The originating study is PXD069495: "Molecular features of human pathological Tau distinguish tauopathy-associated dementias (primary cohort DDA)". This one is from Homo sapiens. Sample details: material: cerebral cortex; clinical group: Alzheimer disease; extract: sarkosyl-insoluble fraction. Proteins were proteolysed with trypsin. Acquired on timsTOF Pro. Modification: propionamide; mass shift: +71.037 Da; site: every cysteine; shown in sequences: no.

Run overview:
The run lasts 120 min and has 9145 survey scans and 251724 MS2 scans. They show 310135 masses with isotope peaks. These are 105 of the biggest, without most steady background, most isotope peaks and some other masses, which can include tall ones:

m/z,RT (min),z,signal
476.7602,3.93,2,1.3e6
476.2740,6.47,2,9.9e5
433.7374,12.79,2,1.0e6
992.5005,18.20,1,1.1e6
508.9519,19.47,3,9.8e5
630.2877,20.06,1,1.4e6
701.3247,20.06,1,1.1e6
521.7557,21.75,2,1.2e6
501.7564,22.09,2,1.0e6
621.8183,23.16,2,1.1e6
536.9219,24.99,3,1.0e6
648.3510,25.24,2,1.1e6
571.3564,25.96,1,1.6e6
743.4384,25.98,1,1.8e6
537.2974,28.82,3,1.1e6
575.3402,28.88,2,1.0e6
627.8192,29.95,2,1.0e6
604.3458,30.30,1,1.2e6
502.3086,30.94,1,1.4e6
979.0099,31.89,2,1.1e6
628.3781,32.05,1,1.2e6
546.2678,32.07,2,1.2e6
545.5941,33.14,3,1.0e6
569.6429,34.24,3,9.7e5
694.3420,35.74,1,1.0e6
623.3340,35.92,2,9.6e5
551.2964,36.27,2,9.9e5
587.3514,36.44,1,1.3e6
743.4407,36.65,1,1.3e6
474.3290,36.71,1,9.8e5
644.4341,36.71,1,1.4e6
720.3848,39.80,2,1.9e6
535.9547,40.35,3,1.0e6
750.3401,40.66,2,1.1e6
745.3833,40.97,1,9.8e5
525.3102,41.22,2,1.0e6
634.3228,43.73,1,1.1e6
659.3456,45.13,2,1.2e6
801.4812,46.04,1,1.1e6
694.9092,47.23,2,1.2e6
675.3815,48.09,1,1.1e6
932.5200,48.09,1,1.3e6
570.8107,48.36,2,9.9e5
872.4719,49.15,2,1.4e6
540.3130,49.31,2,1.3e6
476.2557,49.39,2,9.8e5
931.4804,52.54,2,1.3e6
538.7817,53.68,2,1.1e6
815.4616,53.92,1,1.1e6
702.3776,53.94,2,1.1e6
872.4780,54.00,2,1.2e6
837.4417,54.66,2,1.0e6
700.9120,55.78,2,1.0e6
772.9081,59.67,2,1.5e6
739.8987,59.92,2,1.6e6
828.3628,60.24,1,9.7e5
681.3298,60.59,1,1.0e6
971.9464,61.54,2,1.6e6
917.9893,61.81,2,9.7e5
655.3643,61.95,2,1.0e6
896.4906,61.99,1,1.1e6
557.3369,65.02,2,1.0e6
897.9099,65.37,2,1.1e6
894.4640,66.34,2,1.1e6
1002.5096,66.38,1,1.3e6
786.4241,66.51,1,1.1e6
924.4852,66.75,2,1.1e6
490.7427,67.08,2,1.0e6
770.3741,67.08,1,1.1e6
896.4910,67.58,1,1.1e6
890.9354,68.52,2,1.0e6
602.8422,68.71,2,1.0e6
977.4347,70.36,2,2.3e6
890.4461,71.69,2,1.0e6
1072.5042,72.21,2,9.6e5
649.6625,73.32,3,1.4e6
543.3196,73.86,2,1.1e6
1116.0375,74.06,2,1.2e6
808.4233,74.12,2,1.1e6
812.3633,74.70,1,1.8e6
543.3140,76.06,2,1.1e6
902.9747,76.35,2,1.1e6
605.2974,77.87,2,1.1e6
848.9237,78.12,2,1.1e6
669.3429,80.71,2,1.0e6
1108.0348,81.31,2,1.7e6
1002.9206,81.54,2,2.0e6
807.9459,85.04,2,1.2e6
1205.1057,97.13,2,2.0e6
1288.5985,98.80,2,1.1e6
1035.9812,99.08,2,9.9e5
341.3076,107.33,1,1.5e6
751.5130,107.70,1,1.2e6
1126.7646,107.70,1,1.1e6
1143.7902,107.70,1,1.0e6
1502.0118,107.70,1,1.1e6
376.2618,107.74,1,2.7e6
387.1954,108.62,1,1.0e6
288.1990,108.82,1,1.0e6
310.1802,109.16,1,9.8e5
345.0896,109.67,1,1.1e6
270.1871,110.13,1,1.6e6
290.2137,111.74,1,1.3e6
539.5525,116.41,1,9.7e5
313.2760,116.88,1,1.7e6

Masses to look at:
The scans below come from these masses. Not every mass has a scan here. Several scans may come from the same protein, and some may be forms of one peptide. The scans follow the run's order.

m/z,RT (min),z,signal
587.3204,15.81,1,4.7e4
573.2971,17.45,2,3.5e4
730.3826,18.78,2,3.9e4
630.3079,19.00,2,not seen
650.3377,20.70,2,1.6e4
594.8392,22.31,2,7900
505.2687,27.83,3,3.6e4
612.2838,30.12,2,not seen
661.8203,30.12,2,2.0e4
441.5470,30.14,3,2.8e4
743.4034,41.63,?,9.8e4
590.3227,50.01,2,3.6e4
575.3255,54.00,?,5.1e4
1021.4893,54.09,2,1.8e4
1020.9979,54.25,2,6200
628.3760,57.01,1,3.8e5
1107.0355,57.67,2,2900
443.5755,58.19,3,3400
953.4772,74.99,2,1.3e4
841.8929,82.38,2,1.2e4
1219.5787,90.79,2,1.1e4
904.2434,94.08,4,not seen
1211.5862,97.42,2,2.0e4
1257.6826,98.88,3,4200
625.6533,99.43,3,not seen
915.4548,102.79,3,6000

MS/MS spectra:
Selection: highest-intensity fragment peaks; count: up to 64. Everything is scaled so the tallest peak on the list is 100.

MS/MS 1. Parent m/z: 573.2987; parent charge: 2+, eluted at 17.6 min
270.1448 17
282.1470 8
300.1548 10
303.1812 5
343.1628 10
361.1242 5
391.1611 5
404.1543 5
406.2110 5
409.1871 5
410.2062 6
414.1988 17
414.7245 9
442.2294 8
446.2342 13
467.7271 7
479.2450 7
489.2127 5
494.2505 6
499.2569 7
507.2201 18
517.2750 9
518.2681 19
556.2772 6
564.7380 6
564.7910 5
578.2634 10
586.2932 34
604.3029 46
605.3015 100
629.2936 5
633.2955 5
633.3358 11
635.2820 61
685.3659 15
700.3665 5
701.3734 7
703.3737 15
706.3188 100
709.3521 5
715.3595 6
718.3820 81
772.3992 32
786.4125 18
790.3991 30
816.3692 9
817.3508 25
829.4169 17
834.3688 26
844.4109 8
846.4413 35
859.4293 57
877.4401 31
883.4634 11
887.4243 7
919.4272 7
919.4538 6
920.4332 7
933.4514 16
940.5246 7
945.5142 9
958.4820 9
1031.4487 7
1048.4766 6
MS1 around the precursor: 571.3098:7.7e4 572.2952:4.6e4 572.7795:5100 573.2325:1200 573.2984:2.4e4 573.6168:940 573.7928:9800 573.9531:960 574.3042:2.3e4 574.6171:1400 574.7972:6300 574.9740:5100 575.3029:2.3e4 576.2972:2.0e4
Best hit: EAVQLSSQQR (almost certain, 99%)
Source protein: E3 ubiquitin-protein ligase UBR1 (UBR1, Q8IWV7)
Fragment annotation: 282.1470 b(3)-H2O+ | 300.1548 b(3)+ | 303.1812 y(2)+ | 410.2062 b(4)-H2O+ | 414.7245 y(7)-H2O++ | 518.2681 y(4)+ | 564.7910 precursor-NH3++ | 605.3015 y(5)+ | 700.3665 y(6)-H2O+ | 715.3595 b(7)+ | 718.3820 y(6)+ | 829.4169 y(7)-NH3+ | 846.4413 y(7)+ | 945.5142 y(8)+

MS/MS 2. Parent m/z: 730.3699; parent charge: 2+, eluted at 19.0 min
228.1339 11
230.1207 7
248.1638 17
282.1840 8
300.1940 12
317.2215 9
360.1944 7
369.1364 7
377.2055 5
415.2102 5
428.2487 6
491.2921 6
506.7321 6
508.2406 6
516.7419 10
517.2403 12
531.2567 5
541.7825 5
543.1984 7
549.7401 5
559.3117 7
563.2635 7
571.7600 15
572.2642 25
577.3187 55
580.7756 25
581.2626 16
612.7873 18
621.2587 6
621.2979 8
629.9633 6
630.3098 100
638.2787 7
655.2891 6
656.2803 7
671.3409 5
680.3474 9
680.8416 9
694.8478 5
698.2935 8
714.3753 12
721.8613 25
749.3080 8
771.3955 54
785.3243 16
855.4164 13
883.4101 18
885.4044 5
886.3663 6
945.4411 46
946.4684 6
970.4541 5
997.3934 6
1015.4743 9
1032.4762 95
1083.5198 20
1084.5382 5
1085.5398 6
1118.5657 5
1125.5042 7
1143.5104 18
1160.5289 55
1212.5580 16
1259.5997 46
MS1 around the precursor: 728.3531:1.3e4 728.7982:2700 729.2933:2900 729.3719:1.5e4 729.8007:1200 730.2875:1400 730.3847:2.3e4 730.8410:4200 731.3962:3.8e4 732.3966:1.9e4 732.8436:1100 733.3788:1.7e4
Best hit: TVVQSCGHSLETK (almost certain, 99%)
Source protein: E3 ubiquitin-protein ligase UBR1 (UBR1, Q8IWV7)
Fragment annotation: 228.1339 internal-VQ | 248.1638 y(2)+ | 282.1840 b(3)-H2O+ | 300.1940 b(3)+ | 369.1364 internal-CGH | 377.2055 y(3)+ | 428.2487 b(4)+ | 516.7419 y(9)++ | 517.2403 y(9)++ iso1 | 559.3117 y(5)-H2O+ | 571.7600 y(10)-H2O++ | 572.2642 y(10)-NH3++ | 577.3187 y(5)+ | 580.7756 y(10)++ | 621.2979 y(11)-H2O++ | 630.3098 y(11)++ | 714.3753 y(6)+ | 721.8613 precursor-NH3++ | 771.3955 y(7)+ | 855.4164 a(8)+ | 883.4101 b(8)+ | 945.4411 y(8)+ | 970.4541 b(9)+ | 1032.4762 y(9)+ | 1083.5198 b(10)+ | 1143.5104 y(10)-NH3+ | 1160.5289 y(10)+ | 1212.5580 b(11)+ | 1259.5997 y(11)+

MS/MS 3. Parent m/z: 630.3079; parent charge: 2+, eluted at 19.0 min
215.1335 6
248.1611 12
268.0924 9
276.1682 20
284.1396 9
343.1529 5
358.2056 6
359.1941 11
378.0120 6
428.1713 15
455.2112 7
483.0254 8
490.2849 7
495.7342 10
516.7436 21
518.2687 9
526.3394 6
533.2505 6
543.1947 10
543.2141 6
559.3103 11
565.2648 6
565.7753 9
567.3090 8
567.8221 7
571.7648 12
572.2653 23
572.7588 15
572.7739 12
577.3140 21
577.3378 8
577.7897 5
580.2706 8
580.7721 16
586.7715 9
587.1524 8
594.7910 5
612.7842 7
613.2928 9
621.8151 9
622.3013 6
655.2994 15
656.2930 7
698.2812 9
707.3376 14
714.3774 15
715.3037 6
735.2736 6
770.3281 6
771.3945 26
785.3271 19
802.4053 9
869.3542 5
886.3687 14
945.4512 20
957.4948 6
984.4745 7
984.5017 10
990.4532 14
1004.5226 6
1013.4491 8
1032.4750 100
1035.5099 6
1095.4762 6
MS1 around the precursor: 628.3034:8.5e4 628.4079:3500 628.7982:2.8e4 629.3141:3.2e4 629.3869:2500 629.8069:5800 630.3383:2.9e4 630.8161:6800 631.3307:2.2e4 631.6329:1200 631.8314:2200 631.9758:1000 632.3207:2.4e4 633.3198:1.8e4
Compared with scan 2, the neutral mass is about 200.12 Da lighter. The peaks in common include scan 2's y(2)+, y(5)+, y(6)+, y(7)+, y(8)+, y(9)+, y(9)++ and y(10)++. Moved by the same mass: scan 2's b(9)+ to 770.3281 (b(7)+ here).
Best hit: VQSCGHSLETK (almost certain, 99%)
Source protein: E3 ubiquitin-protein ligase UBR1 (UBR1, Q8IWV7)
Fragment annotation: 248.1611 y(2)+ | 359.1941 y(3)-H2O+ | 490.2849 y(4)+ | 516.7436 y(9)++ | 559.3103 y(5)-H2O+ | 571.7648 y(10)-H2O++ | 572.2653 y(10)-NH3++ | 577.3140 y(5)+ | 580.7721 y(10)++ | 714.3774 y(6)+ | 770.3281 b(7)+ | 771.3945 y(7)+ | 945.4512 y(8)+ | 1032.4750 y(9)+ | 1095.4762 b(10)-H2O+

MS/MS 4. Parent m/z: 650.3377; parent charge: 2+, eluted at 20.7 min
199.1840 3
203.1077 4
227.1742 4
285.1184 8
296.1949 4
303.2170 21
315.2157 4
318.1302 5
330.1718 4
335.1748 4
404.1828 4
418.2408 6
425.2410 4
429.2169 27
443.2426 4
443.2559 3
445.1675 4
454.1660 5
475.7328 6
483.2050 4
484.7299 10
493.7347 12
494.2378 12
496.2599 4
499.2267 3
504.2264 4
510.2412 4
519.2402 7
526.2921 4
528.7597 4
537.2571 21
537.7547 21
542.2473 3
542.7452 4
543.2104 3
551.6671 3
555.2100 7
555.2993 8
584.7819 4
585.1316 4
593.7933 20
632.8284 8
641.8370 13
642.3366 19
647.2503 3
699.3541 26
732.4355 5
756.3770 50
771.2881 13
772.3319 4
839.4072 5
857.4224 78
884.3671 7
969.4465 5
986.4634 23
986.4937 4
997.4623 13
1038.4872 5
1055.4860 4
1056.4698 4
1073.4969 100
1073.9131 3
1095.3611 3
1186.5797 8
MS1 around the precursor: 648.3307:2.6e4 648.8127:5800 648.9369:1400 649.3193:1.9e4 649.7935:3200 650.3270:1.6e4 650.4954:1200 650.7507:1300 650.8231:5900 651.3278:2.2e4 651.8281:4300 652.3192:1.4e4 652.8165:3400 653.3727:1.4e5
Best hit: LISETGGSHDKR (almost certain, 99%)
Source protein: Interleukin enhancer-binding factor 3 (ILF3, Q12906) (or a close relative)
Fragment annotation: 199.1840 a(2)+ | 227.1742 b(2)+ | 296.1949 b(3)-H2O+ | 303.2170 y(2)+ | 318.1302 internal-SET | 418.2408 y(3)+ | 425.2410 b(4)-H2O+ | 429.2169 y(8)++ | 443.2559 b(4)+ | 484.7299 y(9)-H2O++ | 493.7347 y(9)++ | 494.2378 y(9)++ iso1 | 499.2267 b(10)++ | 526.2921 b(5)-H2O+ | 537.2571 y(10)++ | 537.7547 y(10)++ iso1 | 555.2993 y(4)+ | 584.7819 y(11)-H2O++ | 593.7933 y(11)++ | 642.3366 y(5)+ | 699.3541 y(6)+ | 756.3770 y(7)+ | 839.4072 y(8)-H2O+ | 857.4224 y(8)+ | 969.4465 y(9)-NH3+ | 986.4634 y(9)+ | 997.4623 b(10)+ | 1055.4860 y(10)-H2O+ | 1056.4698 y(10)-NH3+ | 1073.4969 y(10)+ | 1186.5797 y(11)+

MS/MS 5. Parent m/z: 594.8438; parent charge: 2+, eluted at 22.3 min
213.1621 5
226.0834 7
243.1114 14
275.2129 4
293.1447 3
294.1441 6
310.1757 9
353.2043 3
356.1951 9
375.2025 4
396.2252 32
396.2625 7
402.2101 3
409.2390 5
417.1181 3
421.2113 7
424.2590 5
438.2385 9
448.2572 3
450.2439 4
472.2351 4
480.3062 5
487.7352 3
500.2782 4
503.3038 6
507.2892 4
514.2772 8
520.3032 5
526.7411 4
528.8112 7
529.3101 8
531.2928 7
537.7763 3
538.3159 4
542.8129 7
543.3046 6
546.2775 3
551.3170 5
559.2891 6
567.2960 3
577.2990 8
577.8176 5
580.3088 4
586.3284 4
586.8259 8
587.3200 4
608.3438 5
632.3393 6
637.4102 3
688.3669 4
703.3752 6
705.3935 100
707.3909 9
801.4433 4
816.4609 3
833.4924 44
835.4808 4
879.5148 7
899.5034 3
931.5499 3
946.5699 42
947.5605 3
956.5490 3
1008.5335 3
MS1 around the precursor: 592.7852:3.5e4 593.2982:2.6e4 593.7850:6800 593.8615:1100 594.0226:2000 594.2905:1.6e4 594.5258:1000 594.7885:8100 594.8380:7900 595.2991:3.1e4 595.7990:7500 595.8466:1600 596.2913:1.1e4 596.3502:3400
Best hit: NQLKPGLQYK (almost certain, 99%)
Source protein: Interleukin enhancer-binding factor 3 (ILF3, Q12906)
Fragment annotation: 226.0834 b(2)-NH3+ | 243.1114 b(2)+ | 293.1447 y(2)-NH3+ | 310.1757 y(2)+ | 353.2043 y(6)++ | 356.1951 b(3)+ | 396.2252 internal-PGLQ | 396.2625 internal-LKPG | 421.2113 y(3)-NH3+ | 438.2385 y(3)+ | 529.3101 y(9)-NH3++ | 551.3170 y(4)+ | 559.2891 internal-PGLQY | 586.3284 precursor-NH3++ | 608.3438 y(5)+ | 688.3669 y(6)-NH3+ | 705.3935 y(6)+ | 816.4609 y(7)-NH3+ | 833.4924 y(7)+ | 879.5148 b(8)+ | 946.5699 y(8)+

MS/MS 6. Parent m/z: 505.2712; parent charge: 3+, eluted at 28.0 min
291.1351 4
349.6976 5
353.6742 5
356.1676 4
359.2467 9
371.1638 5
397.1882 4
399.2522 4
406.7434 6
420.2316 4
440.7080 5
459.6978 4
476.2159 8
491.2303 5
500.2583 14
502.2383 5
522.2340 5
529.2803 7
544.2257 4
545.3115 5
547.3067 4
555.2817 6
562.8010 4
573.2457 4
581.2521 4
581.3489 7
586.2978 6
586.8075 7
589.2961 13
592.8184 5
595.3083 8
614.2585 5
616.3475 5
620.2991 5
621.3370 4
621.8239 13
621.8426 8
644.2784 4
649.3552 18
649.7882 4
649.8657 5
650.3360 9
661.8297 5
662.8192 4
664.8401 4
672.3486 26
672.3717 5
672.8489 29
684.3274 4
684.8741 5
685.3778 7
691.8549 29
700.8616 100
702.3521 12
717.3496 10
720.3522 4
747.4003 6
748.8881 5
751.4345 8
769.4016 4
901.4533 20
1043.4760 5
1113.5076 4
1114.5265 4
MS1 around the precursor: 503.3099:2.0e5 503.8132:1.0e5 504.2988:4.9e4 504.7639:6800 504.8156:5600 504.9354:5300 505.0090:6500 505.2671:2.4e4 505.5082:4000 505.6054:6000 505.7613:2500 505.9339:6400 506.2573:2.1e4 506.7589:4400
Best hit: IGTANRPMGAGEALR (almost certain, 99%)
Source protein: Interleukin enhancer-binding factor 3 (ILF3, Q12906)
Fragment annotation: 359.2467 y(3)+ | 529.2803 y(10)++ | 545.3115 y(5)+ | 586.2978 y(11)++ | 616.3475 y(6)+ | 621.8239 y(12)++ | 661.8297 b(14)-NH3++ | 672.3486 y(13)++ | 672.8489 y(13)++ iso1 | 691.8549 y(14)-H2O++ | 700.8616 y(14)++ | 901.4533 y(9)+

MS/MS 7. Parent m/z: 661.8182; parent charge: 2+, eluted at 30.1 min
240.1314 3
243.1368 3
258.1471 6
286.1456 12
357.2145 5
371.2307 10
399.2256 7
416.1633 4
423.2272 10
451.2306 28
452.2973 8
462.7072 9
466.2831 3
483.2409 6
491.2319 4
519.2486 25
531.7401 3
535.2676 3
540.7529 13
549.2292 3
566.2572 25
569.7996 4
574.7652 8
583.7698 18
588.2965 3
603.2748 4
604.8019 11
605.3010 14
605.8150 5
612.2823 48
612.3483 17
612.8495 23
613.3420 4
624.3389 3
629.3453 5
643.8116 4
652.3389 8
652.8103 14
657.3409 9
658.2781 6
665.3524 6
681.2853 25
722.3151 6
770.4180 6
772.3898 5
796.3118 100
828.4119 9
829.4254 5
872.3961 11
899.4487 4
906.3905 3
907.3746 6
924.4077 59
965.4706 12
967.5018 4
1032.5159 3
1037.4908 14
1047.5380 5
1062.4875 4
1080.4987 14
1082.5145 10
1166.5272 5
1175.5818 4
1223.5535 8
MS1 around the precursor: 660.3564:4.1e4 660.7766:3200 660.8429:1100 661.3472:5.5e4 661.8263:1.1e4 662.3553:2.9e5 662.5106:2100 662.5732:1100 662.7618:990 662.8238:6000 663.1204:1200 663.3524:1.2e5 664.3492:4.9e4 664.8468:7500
Best hit: VGELKDDDFER (almost certain, 99%)
Source protein: Dual specificity mitogen-activated protein kinase kinase 2 (MAP2K2, P36507)
Fragment annotation: 258.1471 a(3)+ | 371.2307 a(4)+ | 399.2256 b(4)+ | 451.2306 y(3)+ | 462.7072 y(7)++ | 519.2486 y(8)++ | 549.2292 y(4)-NH3+ | 566.2572 y(4)+ | 574.7652 b(10)++ | 583.7698 y(9)++ | 603.2748 y(10)-H2O++ | 612.2823 y(10)++ | 624.3389 b(6)-H2O+ | 652.8103 precursor-H2O++ | 681.2853 y(5)+ | 796.3118 y(6)+ | 872.3961 b(8)+ | 906.3905 y(7)-H2O+ | 907.3746 y(7)-NH3+ | 924.4077 y(7)+ | 1037.4908 y(8)+ | 1166.5272 y(9)+ | 1223.5535 y(10)+
Apparently also in the isolation window: LKDHYLEFEK/2 at m/z 661.34, with 357.2145 b(3)+ | 423.2272 y(3)+ | 657.3409 b(5)+ | 665.3524 y(5)+ | 770.4180 b(6)+ | 828.4119 y(6)+ | 965.4706 y(7)+ | 1080.4987 y(8)+ | 1175.5818 b(9)+

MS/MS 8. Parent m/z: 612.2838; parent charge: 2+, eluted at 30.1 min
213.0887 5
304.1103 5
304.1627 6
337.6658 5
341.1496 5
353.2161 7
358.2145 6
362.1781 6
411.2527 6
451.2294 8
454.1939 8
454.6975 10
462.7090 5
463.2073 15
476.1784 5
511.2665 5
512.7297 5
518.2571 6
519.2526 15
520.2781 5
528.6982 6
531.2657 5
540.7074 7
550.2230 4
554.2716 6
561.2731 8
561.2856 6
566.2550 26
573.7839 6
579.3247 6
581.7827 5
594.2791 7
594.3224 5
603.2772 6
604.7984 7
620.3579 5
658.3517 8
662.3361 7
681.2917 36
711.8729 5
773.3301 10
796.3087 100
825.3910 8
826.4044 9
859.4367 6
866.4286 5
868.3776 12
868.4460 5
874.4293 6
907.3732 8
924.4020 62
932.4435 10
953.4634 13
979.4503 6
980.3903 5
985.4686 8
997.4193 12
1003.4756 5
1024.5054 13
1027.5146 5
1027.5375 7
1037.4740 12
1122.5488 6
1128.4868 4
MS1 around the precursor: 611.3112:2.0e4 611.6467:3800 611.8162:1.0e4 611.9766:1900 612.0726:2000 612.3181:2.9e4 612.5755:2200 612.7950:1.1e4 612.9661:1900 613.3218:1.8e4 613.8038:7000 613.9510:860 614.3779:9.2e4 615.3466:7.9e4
Compared with scan 7, this peptide measures about 99.07 Da lighter. The peaks in common include that scan's y(3)+, y(4)+, y(5)+, y(6)+, y(7)+, y(7)++, y(8)+ and y(8)++. Shifted by that mass: that scan's b(8)+ to 773.3301 (b(7)+ here).
Best hit: GELKDDDFER (almost certain, 99%)
Source protein: Dual specificity mitogen-activated protein kinase kinase 2 (MAP2K2, P36507)
Fragment annotation: 304.1627 y(2)+ | 341.1496 y(5)++ | 451.2294 y(3)+ | 454.1939 y(7)-NH3++ | 462.7090 y(7)++ | 519.2526 y(8)++ | 566.2550 y(4)+ | 603.2772 precursor-H2O++ | 681.2917 y(5)+ | 773.3301 b(7)+ | 796.3087 y(6)+ | 907.3732 y(7)-NH3+ | 924.4020 y(7)+ | 1037.4740 y(8)+

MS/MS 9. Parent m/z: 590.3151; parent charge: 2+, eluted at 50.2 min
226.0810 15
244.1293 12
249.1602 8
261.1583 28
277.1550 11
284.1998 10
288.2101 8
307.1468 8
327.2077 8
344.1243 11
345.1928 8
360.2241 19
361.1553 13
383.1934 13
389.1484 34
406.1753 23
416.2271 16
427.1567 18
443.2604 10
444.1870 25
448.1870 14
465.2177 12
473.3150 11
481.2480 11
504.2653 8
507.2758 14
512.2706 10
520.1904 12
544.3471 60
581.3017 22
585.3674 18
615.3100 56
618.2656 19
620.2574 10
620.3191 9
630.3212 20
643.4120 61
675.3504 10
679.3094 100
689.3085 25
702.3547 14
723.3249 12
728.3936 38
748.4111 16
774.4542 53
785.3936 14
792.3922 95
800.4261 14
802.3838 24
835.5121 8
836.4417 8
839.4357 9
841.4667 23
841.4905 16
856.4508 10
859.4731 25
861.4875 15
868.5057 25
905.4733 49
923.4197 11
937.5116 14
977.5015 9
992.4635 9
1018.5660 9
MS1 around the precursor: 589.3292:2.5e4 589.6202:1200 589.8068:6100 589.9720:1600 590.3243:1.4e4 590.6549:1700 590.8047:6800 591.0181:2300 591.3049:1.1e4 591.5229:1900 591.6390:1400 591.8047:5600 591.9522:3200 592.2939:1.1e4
Best hit: QNYMVALVNK (almost certain, 99%)
Source protein: Autophagy-related protein 9A (ATG9A, Q7Z3C6)
Fragment annotation: 226.0810 b(2)-NH3+ | 244.1293 y(2)-NH3+ | 261.1583 y(2)+ | 284.1998 internal-VAL | 360.2241 y(3)+ | 389.1484 b(3)-NH3+ | 406.1753 b(3)+ | 465.2177 internal-YMVA | 473.3150 y(4)+ | 520.1904 b(4)-NH3+ | 544.3471 y(5)+ | 581.3017 precursor-H2O++ | 618.2656 b(5)-H2O+ | 643.4120 y(6)+ | 689.3085 b(6)-H2O+ | 774.4542 y(7)+ | 802.3838 b(7)-H2O+ | 937.5116 y(8)+

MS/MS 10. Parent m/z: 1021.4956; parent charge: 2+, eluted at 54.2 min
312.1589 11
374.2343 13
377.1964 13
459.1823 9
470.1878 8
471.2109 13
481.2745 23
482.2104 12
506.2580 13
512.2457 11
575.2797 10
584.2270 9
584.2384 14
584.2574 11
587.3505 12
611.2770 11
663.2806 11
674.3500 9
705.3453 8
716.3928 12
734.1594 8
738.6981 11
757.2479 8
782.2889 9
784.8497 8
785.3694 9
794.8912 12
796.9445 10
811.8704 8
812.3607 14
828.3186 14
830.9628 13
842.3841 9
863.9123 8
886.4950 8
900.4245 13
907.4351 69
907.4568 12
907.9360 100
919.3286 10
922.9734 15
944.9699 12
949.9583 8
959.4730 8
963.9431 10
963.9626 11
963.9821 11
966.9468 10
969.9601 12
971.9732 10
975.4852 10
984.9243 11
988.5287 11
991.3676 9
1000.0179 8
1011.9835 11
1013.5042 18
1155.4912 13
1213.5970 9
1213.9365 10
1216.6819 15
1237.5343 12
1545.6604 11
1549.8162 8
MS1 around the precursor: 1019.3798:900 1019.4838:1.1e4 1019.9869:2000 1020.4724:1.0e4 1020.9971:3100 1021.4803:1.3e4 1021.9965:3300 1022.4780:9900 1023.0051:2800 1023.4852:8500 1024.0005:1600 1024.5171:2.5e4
Best hit: NLPENENNETGLENVINK as its M+1 isotope (more likely than not, 65%); or N(deam)LPENENNETGLENVINK (less likely, 5%)
Source protein: E3 ubiquitin-protein ligase UBR1 (UBR1, Q8IWV7), if the peptide is right
Fragment annotation for the leading candidate: 374.2343 y(3)+ | 587.3505 y(5)+ | 716.3928 y(6)+ | 785.3694 y(14)-H2O++ | 886.4950 y(8)+ | 907.4351 y(16)++ | 907.9360 y(16)++ iso1 | 963.9821 y(17)++ | 1011.9835 precursor-H2O++ | 1155.4912 b(10)+ | 1213.5970 y(11)-NH3+

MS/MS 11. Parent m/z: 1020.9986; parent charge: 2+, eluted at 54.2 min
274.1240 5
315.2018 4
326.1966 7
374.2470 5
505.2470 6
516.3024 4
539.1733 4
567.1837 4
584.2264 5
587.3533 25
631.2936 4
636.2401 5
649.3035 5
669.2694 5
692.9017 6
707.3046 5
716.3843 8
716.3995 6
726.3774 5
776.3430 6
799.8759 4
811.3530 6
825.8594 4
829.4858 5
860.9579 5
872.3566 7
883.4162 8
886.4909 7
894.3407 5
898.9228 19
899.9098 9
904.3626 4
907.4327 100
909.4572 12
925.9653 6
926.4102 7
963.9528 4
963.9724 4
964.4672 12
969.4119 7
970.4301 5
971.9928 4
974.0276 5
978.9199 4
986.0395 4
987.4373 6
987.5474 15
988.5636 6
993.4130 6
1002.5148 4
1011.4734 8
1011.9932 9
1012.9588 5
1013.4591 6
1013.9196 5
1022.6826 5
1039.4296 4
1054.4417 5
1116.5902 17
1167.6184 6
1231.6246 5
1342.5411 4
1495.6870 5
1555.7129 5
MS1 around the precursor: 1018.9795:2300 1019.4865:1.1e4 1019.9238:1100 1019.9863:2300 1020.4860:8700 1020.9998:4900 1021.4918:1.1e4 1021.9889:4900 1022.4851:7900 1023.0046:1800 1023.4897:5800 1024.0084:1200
Best hit: NLPENENNETGLENVINK (almost certain, 99%)
Source protein: E3 ubiquitin-protein ligase UBR1 (UBR1, Q8IWV7)
Fragment annotation: 374.2470 y(3)+ | 587.3533 y(5)+ | 716.3995 y(6)+ | 811.3530 b(7)+ | 829.4858 y(7)+ | 886.4909 y(8)+ | 898.9228 y(16)-NH3++ | 907.4327 y(16)++ | 963.9724 y(17)++ | 987.5474 y(9)+ | 1011.9932 precursor-H2O++ | 1054.4417 b(9)+ | 1116.5902 y(10)+

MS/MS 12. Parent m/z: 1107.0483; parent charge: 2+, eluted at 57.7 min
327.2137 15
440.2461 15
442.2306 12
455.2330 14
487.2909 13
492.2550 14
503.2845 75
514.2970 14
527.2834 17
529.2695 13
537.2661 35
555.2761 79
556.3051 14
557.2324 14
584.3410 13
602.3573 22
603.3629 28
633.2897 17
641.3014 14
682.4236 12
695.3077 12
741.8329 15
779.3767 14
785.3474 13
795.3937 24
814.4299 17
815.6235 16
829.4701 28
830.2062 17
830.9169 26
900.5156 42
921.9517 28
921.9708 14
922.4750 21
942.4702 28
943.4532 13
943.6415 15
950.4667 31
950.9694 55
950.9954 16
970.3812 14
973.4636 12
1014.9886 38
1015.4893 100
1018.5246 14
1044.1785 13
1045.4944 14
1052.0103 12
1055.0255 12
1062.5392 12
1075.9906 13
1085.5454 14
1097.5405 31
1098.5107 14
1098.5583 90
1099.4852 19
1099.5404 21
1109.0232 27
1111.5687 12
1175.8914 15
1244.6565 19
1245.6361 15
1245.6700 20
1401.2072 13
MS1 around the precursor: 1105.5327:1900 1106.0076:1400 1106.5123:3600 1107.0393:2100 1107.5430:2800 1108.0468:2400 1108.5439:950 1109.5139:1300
Best hit: IAEGPSPTSEGASEANLVDLQK (highly likely, 90%)
Source protein: Dual specificity mitogen-activated protein kinase kinase 2 (MAP2K2, P36507)
Fragment annotation: 442.2306 internal-NLVD | 503.2845 y(4)+ | 527.2834 a(6)+ | 537.2661 b(6)-H2O+ | 555.2761 b(6)+ | 584.3410 y(5)-H2O+ | 602.3573 y(5)+ | 829.4701 y(7)+ | 900.5156 y(8)+ | 921.9517 y(18)++ | 950.4667 y(19)++ | 950.9694 y(19)++ iso1 | 1014.9886 y(20)++ | 1098.5583 precursor-NH3++ | 1244.6565 y(12)+ | 1245.6700 y(12)+ iso1

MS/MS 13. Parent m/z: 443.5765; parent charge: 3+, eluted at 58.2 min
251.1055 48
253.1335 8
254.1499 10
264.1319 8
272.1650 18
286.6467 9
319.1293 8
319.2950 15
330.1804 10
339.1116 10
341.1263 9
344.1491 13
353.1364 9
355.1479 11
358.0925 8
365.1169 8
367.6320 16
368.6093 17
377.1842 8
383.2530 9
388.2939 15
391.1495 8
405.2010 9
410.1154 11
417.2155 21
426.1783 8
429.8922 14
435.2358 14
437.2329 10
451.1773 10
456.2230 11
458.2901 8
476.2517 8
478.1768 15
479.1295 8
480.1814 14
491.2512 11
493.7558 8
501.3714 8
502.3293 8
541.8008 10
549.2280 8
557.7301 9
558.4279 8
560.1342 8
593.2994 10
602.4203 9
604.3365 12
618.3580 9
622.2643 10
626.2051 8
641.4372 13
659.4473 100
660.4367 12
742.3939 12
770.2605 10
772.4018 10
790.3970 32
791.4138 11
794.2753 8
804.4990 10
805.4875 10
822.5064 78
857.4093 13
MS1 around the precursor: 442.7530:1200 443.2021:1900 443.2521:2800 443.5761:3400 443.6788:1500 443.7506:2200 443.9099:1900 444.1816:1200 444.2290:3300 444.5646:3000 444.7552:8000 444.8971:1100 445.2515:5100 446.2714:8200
Best hit: DLDYYGTLLKK (almost certain, 99%)
Source protein: AP-1 complex subunit beta-1 (AP1B1, Q10567)
Fragment annotation: 344.1491 b(3)+ | 388.2939 y(3)+ | 501.3714 y(4)+ | 541.8008 y(9)-H2O++ | 602.4203 y(5)+ | 641.4372 y(6)-H2O+ | 659.4473 y(6)+ | 804.4990 y(7)-H2O+ | 805.4875 y(7)-NH3+ | 822.5064 y(7)+

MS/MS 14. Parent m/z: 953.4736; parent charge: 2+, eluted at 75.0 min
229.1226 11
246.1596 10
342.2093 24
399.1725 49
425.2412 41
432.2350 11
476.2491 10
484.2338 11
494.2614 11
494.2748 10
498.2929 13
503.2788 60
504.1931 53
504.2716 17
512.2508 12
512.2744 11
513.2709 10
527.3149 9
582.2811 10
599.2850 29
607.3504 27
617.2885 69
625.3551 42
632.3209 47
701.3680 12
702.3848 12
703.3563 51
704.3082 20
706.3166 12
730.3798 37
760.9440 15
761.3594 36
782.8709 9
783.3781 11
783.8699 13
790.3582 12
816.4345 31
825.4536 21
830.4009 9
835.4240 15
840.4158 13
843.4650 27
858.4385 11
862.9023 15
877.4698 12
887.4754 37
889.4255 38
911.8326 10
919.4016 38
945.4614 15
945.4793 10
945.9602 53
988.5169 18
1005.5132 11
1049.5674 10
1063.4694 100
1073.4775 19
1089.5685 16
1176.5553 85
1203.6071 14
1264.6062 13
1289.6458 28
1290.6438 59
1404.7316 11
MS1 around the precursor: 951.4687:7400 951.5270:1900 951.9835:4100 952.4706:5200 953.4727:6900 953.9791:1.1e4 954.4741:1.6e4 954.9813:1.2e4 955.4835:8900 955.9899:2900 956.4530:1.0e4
Best hit: EVLTCILCQEEQEVK (almost certain, 99%)
Source protein: E3 ubiquitin-protein ligase UBR1 (UBR1, Q8IWV7)
Fragment annotation: 229.1226 b(2)+ | 425.2412 b(4)-H2O+ | 503.2788 y(4)+ | 599.2850 b(5)-H2O+ | 617.2885 b(5)+ | 632.3209 y(5)+ | 702.3848 a(6)+ | 730.3798 b(6)+ | 761.3594 y(6)+ | 782.8709 y(12)++ | 783.3781 y(12)++ iso1 | 825.4536 b(7)-H2O+ | 830.4009 y(13)-H2O++ | 843.4650 b(7)+ | 889.4255 y(7)+ | 1063.4694 y(8)+ | 1176.5553 y(9)+ | 1289.6458 y(10)+

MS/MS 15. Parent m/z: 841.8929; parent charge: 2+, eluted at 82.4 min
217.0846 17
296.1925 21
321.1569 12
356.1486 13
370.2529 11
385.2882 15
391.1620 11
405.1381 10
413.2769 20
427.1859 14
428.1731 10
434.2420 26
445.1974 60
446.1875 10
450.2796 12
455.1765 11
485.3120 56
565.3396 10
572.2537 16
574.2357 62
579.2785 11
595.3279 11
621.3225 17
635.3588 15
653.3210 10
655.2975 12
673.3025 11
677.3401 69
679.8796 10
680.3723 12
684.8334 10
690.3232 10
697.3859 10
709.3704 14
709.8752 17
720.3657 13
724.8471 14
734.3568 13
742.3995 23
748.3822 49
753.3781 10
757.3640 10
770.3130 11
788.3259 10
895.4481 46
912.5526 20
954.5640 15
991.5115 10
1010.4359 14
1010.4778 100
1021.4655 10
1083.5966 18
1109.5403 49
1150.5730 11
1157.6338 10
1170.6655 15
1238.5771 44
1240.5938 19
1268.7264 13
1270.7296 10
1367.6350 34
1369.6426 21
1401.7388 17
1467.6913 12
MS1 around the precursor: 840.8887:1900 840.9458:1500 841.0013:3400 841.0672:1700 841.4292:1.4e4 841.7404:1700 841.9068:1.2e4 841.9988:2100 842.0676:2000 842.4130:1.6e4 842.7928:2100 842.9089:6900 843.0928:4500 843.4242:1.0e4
Best hit: SEVEEVDFAGWLCK (almost certain, 99%)
Source protein: Dual specificity mitogen-activated protein kinase kinase 2 (MAP2K2, P36507)
Fragment annotation: 217.0846 b(2)+ | 321.1569 y(2)+ | 391.1620 internal-DFAG | 427.1859 b(4)-H2O+ | 434.2420 y(3)+ | 445.1974 b(4)+ | 574.2357 b(5)+ | 655.2975 b(6)-H2O+ | 673.3025 b(6)+ | 677.3401 y(5)+ | 724.8471 y(12)-H2O++ | 748.3822 y(6)+ | 770.3130 b(7)-H2O+ | 788.3259 b(7)+ | 895.4481 y(7)+ | 1010.4778 y(8)+ | 1109.5403 y(9)+ | 1238.5771 y(10)+ | 1367.6350 y(11)+
Apparently also in the isolation window: VTLVVGASQDIIPQLK/2 at m/z 841.00, with 413.2769 b(4)+ | 954.5640 y(8)+ | 1083.5966 b(11)+ | 1268.7264 y(12)+

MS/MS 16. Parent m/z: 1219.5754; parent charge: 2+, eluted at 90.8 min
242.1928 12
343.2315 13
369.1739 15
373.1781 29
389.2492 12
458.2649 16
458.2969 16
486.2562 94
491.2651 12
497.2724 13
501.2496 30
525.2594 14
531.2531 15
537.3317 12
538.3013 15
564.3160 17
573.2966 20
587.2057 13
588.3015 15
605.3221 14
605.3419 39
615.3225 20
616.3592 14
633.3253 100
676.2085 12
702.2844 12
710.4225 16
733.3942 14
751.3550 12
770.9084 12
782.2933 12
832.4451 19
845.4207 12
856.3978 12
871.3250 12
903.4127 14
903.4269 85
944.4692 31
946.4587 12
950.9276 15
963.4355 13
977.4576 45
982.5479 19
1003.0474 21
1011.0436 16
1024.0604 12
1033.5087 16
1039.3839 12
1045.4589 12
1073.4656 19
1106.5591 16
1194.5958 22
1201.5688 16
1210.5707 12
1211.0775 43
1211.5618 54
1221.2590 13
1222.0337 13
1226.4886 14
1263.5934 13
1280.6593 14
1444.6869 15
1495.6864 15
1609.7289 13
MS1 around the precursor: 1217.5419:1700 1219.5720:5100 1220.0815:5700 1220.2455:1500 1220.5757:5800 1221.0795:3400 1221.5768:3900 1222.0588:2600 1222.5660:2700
Best hit: DVSALFPDVVNCM(ox)QTDNLELK (highly likely, 90%)
Source protein: AP-1 complex subunit beta-1 (AP1B1, Q10567)
Fragment annotation: 373.1781 b(4)+ | 458.2649 a(5)+ | 486.2562 b(5)+ | 615.3225 b(6)-H2O+ | 616.3592 y(5)+ | 633.3253 b(6)+ | 832.4451 y(7)+ | 845.4207 b(8)+ | 903.4269 y(15)++ | 944.4692 b(9)+ | 1033.5087 y(17)++ | 1210.5707 precursor-H2O++ | 1211.0775 precursor-NH3++ | 1263.5934 y(10)-H2O+

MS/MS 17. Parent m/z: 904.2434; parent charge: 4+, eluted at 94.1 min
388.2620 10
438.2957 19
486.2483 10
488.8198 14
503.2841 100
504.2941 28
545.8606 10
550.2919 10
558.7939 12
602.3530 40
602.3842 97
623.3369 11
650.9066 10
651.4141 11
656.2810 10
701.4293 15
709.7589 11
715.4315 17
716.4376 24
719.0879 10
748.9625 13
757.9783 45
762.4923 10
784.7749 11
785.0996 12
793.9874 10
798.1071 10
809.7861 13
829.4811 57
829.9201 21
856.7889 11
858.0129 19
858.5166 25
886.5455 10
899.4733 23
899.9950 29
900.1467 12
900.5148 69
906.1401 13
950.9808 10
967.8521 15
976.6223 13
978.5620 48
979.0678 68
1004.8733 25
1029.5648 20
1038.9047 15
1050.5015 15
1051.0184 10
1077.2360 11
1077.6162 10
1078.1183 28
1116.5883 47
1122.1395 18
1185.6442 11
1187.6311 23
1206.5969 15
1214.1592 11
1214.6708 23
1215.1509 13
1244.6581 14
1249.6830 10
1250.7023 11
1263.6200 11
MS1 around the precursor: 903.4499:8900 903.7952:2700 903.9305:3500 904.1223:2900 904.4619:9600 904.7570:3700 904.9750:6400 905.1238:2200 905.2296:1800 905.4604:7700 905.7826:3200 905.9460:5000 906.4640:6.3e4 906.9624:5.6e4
Relative to scan 12, the neutral mass is about 1400.86 Da heavier. Recurring here: that scan's y(4)+, y(5)+, y(7)+, y(8)+ and y(12)+.
Best hit: RKPVLPALTINPTIAEGPSPTSEGASEANLVDLQK (almost certain, 99%)
Source protein: Dual specificity mitogen-activated protein kinase kinase 2 (MAP2K2, P36507)
Fragment annotation: 388.2620 y(3)+ | 438.2957 b(8)++ | 486.2483 y(4)-NH3+ | 488.8198 b(9)++ | 503.2841 y(4)+ | 550.2919 y(10)-NH3++ | 558.7939 y(10)++ | 602.3530 y(5)+ | 602.3842 b(11)++ | 650.9066 b(12)++ | 651.4141 b(12)++ iso1 | 701.4293 b(13)++ | 715.4315 y(6)+ | 748.9625 b(14)-H2O++ | 757.9783 b(14)++ | 762.4923 b(7)+ | 809.7861 b(24)+++ | 829.4811 y(7)+ | 829.9201 y(16)++ | 858.0129 b(16)++ | 858.5166 b(16)++ iso1 | 899.9950 precursor-NH3++++ | 900.5148 y(8)+ | 976.6223 b(9)+ | 978.5620 b(19)++ | 979.0678 b(19)++ iso1 | 1004.8733 b(30)+++ | 1029.5648 y(9)+ | 1050.5015 y(21)++ | 1077.6162 b(21)++ | 1116.5883 y(10)+ | 1185.6442 b(23)++ | 1187.6311 y(11)+ | 1214.1592 b(24)++ | 1214.6708 b(24)++ iso1 | 1244.6581 y(12)+ | 1249.6830 b(25)++

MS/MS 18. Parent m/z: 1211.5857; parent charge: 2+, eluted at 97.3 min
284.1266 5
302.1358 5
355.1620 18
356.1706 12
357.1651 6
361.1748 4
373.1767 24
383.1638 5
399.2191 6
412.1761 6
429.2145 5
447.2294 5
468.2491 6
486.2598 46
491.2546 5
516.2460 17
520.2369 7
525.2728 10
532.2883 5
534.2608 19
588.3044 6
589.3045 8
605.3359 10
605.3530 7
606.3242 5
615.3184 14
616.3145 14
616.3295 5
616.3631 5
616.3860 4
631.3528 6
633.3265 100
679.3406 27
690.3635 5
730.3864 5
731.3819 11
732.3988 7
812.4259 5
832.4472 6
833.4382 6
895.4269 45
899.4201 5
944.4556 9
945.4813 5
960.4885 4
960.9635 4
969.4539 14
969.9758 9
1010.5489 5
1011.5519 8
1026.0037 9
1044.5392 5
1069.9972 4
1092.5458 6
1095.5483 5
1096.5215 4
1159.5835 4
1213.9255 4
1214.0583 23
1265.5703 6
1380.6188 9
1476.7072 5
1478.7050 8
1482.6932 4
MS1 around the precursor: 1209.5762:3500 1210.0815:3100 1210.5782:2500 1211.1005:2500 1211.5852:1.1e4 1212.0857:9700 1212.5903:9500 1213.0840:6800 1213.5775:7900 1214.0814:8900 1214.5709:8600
Compared with scan 16, the neutral mass is about 15.98 Da lighter. Recurring here: that scan's b(4)+, b(5)+, b(6)+, b(9)+, y(5)+ and y(7)+. Moved by the same mass, divided by the ion's charge: that scan's y(15)++ to 895.4269.
Best hit: DVSALFPDVVNCMQTDNLELK (almost certain, 99%)
Source protein: AP-1 complex subunit beta-1 (AP1B1, Q10567)
Fragment annotation: 284.1266 b(3)-H2O+ | 302.1358 b(3)+ | 355.1620 b(4)-H2O+ | 373.1767 b(4)+ | 468.2491 b(5)-H2O+ | 486.2598 b(5)+ | 605.3359 a(6)+ | 615.3184 b(6)-H2O+ | 616.3631 y(5)+ | 633.3265 b(6)+ | 730.3864 b(7)+ | 731.3819 y(6)+ | 832.4472 y(7)+ | 895.4269 y(15)++ | 944.4556 b(9)+ | 960.4885 y(8)+ | 1095.5483 y(19)-H2O++ | 1265.5703 y(10)+ | 1478.7050 y(12)+

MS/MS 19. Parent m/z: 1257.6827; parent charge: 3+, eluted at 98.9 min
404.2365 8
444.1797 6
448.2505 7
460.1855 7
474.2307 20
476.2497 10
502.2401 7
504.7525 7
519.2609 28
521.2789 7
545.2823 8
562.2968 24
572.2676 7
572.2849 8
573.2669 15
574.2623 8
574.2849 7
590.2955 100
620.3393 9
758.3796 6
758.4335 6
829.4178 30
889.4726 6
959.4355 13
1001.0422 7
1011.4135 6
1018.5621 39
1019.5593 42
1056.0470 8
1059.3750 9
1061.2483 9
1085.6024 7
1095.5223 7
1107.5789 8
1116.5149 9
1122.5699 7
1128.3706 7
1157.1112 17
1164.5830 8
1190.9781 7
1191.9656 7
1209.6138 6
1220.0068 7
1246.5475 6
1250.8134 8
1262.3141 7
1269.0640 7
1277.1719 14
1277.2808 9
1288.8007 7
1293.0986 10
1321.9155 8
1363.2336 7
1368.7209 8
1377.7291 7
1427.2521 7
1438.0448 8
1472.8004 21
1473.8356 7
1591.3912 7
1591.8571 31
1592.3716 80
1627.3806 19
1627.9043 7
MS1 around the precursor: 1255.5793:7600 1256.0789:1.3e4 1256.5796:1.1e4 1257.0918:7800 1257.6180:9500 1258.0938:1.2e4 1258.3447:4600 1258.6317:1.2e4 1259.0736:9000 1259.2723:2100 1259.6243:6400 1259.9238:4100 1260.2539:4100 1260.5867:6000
Best hit: NSFGLAPAAPLQVHAPLSPNQTVEISLPLSTVGSVMK (highly likely, 90%)
Source protein: AP-1 complex subunit beta-1 (AP1B1, Q10567)
Fragment annotation: 519.2609 b(5)+ | 521.2789 y(5)+ | 562.2968 a(6)+ | 572.2849 b(6)-H2O+ | 573.2669 b(6)-NH3+ | 590.2955 b(6)+ | 620.3393 y(6)+ | 758.3796 b(8)+ | 829.4178 b(9)+ | 1018.5621 y(10)+ | 1019.5593 y(10)+ iso1 | 1056.0470 b(21)++ | 1277.1719 b(25)++ | 1368.7209 b(27)-NH3++ | 1591.3912 y(31)++

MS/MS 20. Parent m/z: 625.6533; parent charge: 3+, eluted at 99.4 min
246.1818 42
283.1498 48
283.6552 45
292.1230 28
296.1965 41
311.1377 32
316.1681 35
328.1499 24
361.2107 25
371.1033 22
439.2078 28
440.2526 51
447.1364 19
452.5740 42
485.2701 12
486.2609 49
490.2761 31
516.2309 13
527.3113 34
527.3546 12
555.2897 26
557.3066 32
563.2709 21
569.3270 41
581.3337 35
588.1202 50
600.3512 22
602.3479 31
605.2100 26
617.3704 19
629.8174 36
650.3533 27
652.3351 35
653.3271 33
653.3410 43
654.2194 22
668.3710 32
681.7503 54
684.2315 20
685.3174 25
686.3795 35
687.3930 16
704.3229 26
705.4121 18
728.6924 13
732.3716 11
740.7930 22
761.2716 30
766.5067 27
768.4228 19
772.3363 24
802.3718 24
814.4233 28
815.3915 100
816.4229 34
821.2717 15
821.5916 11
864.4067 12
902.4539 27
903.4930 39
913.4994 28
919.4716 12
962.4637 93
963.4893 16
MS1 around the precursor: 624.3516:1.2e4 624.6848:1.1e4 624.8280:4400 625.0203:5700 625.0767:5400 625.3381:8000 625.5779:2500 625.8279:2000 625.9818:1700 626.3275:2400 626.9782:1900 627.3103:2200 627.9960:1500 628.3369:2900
Best hit: N(deam)GLSLISQVFYYQDVK (highly likely, 95%)
Source protein: E3 ubiquitin-protein ligase UBR1 (UBR1, Q8IWV7)
Fragment annotation: 246.1818 y(2)+ | 361.2107 y(3)+ | 486.2609 b(5)+ | 581.3337 b(6)-H2O+ | 629.8174 y(10)-H2O++ | 652.3351 y(5)+ | 668.3710 b(7)-H2O+ | 686.3795 b(7)+ | 814.4233 b(8)+ | 815.3915 y(6)+ | 913.4994 b(9)+ | 962.4637 y(7)+

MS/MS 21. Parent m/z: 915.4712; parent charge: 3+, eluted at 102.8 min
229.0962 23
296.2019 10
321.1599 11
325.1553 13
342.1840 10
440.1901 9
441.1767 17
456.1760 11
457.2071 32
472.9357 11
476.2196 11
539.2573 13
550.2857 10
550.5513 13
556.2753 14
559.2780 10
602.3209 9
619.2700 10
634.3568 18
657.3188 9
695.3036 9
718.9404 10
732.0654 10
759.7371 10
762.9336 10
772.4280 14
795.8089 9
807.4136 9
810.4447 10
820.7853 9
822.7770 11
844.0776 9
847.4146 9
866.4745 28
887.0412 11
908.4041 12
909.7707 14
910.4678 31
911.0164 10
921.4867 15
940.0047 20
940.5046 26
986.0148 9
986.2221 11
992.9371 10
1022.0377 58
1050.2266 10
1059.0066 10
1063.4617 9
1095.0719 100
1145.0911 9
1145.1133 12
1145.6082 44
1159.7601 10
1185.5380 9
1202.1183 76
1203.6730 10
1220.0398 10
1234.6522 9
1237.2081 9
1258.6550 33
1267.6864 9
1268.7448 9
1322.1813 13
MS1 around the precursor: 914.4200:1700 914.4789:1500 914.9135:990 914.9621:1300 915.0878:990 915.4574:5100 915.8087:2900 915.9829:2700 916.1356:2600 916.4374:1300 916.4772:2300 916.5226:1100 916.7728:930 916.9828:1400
Best hit: NNIDVFYFSTLYPLHILFVEDGK (highly likely, 90%)
Source protein: AP-1 complex subunit beta-1 (AP1B1, Q10567)
Fragment annotation: 229.0962 b(2)+ | 325.1553 b(3)-NH3+ | 342.1840 b(3)+ | 457.2071 b(4)+ | 556.2753 b(5)+ | 634.3568 y(11)++ | 772.4280 y(13)++ | 807.4136 y(7)+ | 866.4745 y(15)++ | 940.0047 y(16)++ | 940.5046 y(16)++ iso1 | 1095.0719 y(18)++ | 1202.1183 y(20)++ | 1258.6550 y(21)++ | 1267.6864 y(11)+

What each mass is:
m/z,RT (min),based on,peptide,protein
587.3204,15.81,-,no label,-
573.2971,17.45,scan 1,EAVQLSSQQR,UBR1
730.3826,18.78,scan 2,TVVQSCGHSLETK,UBR1
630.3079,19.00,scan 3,VQSCGHSLETK,UBR1
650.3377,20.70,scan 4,LISETGGSHDKR,ILF3 (or a close relative)
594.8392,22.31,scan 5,NQLKPGLQYK,ILF3
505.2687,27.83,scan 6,IGTANRPMGAGEALR,ILF3
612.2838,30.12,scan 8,GELKDDDFER,MAP2K2
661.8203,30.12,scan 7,VGELKDDDFER,MAP2K2
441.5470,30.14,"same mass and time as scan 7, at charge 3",VGELKDDDFER,MAP2K2
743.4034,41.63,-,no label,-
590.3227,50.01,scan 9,QNYMVALVNK,ATG9A
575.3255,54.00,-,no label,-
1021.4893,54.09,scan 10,NLPENENNETGLENVINK as its M+1 isotope (uncertain),"UBR1, if the peptide is right"
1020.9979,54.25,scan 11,NLPENENNETGLENVINK,UBR1
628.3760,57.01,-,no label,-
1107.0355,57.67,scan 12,IAEGPSPTSEGASEANLVDLQK,MAP2K2
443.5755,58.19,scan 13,DLDYYGTLLKK,AP1B1
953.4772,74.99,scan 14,EVLTCILCQEEQEVK,UBR1
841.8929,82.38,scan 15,SEVEEVDFAGWLCK,MAP2K2
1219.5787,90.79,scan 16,DVSALFPDVVNCM(ox)QTDNLELK,AP1B1
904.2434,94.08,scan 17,RKPVLPALTINPTIAEGPSPTSEGASEANLVDLQK,MAP2K2
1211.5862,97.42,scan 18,DVSALFPDVVNCMQTDNLELK,AP1B1
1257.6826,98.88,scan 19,NSFGLAPAAPLQVHAPLSPNQTVEISLPLSTVGSVMK,AP1B1
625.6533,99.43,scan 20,N(deam)GLSLISQVFYYQDVK,UBR1
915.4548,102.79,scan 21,NNIDVFYFSTLYPLHILFVEDGK,AP1B1

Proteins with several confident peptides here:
- Scans 1, 2, 3, 11, 14 and 20: 6 peptides of E3 ubiquitin-protein ligase UBR1 (UBR1, Q8IWV7). These scans cover residues 584-596, 667-682, 789-806, 1094-1108 and 1173-1182 of its 1749 residues. Scan 10 may belong here too.
- Scans 4, 5 and 6: 3 peptides of Interleukin enhancer-binding factor 3 (ILF3, Q12906). These scans cover residues 259-273, 410-419 and 543-554 of its 894 residues. 1 of the peptides could also come from a close relative.
- Scans 7, 8, 12, 15 and 17: 5 peptides of Dual specificity mitogen-activated protein kinase kinase 2 (MAP2K2, P36507). These scans cover residues 5-39, 64-74 and 372-385 of its 400 residues.
- Scans 13, 16, 18, 19 and 21: 4 peptides of AP-1 complex subunit beta-1 (AP1B1, Q10567). These scans cover residues 46-66, 273-283, 769-805 and 818-840 of its 949 residues.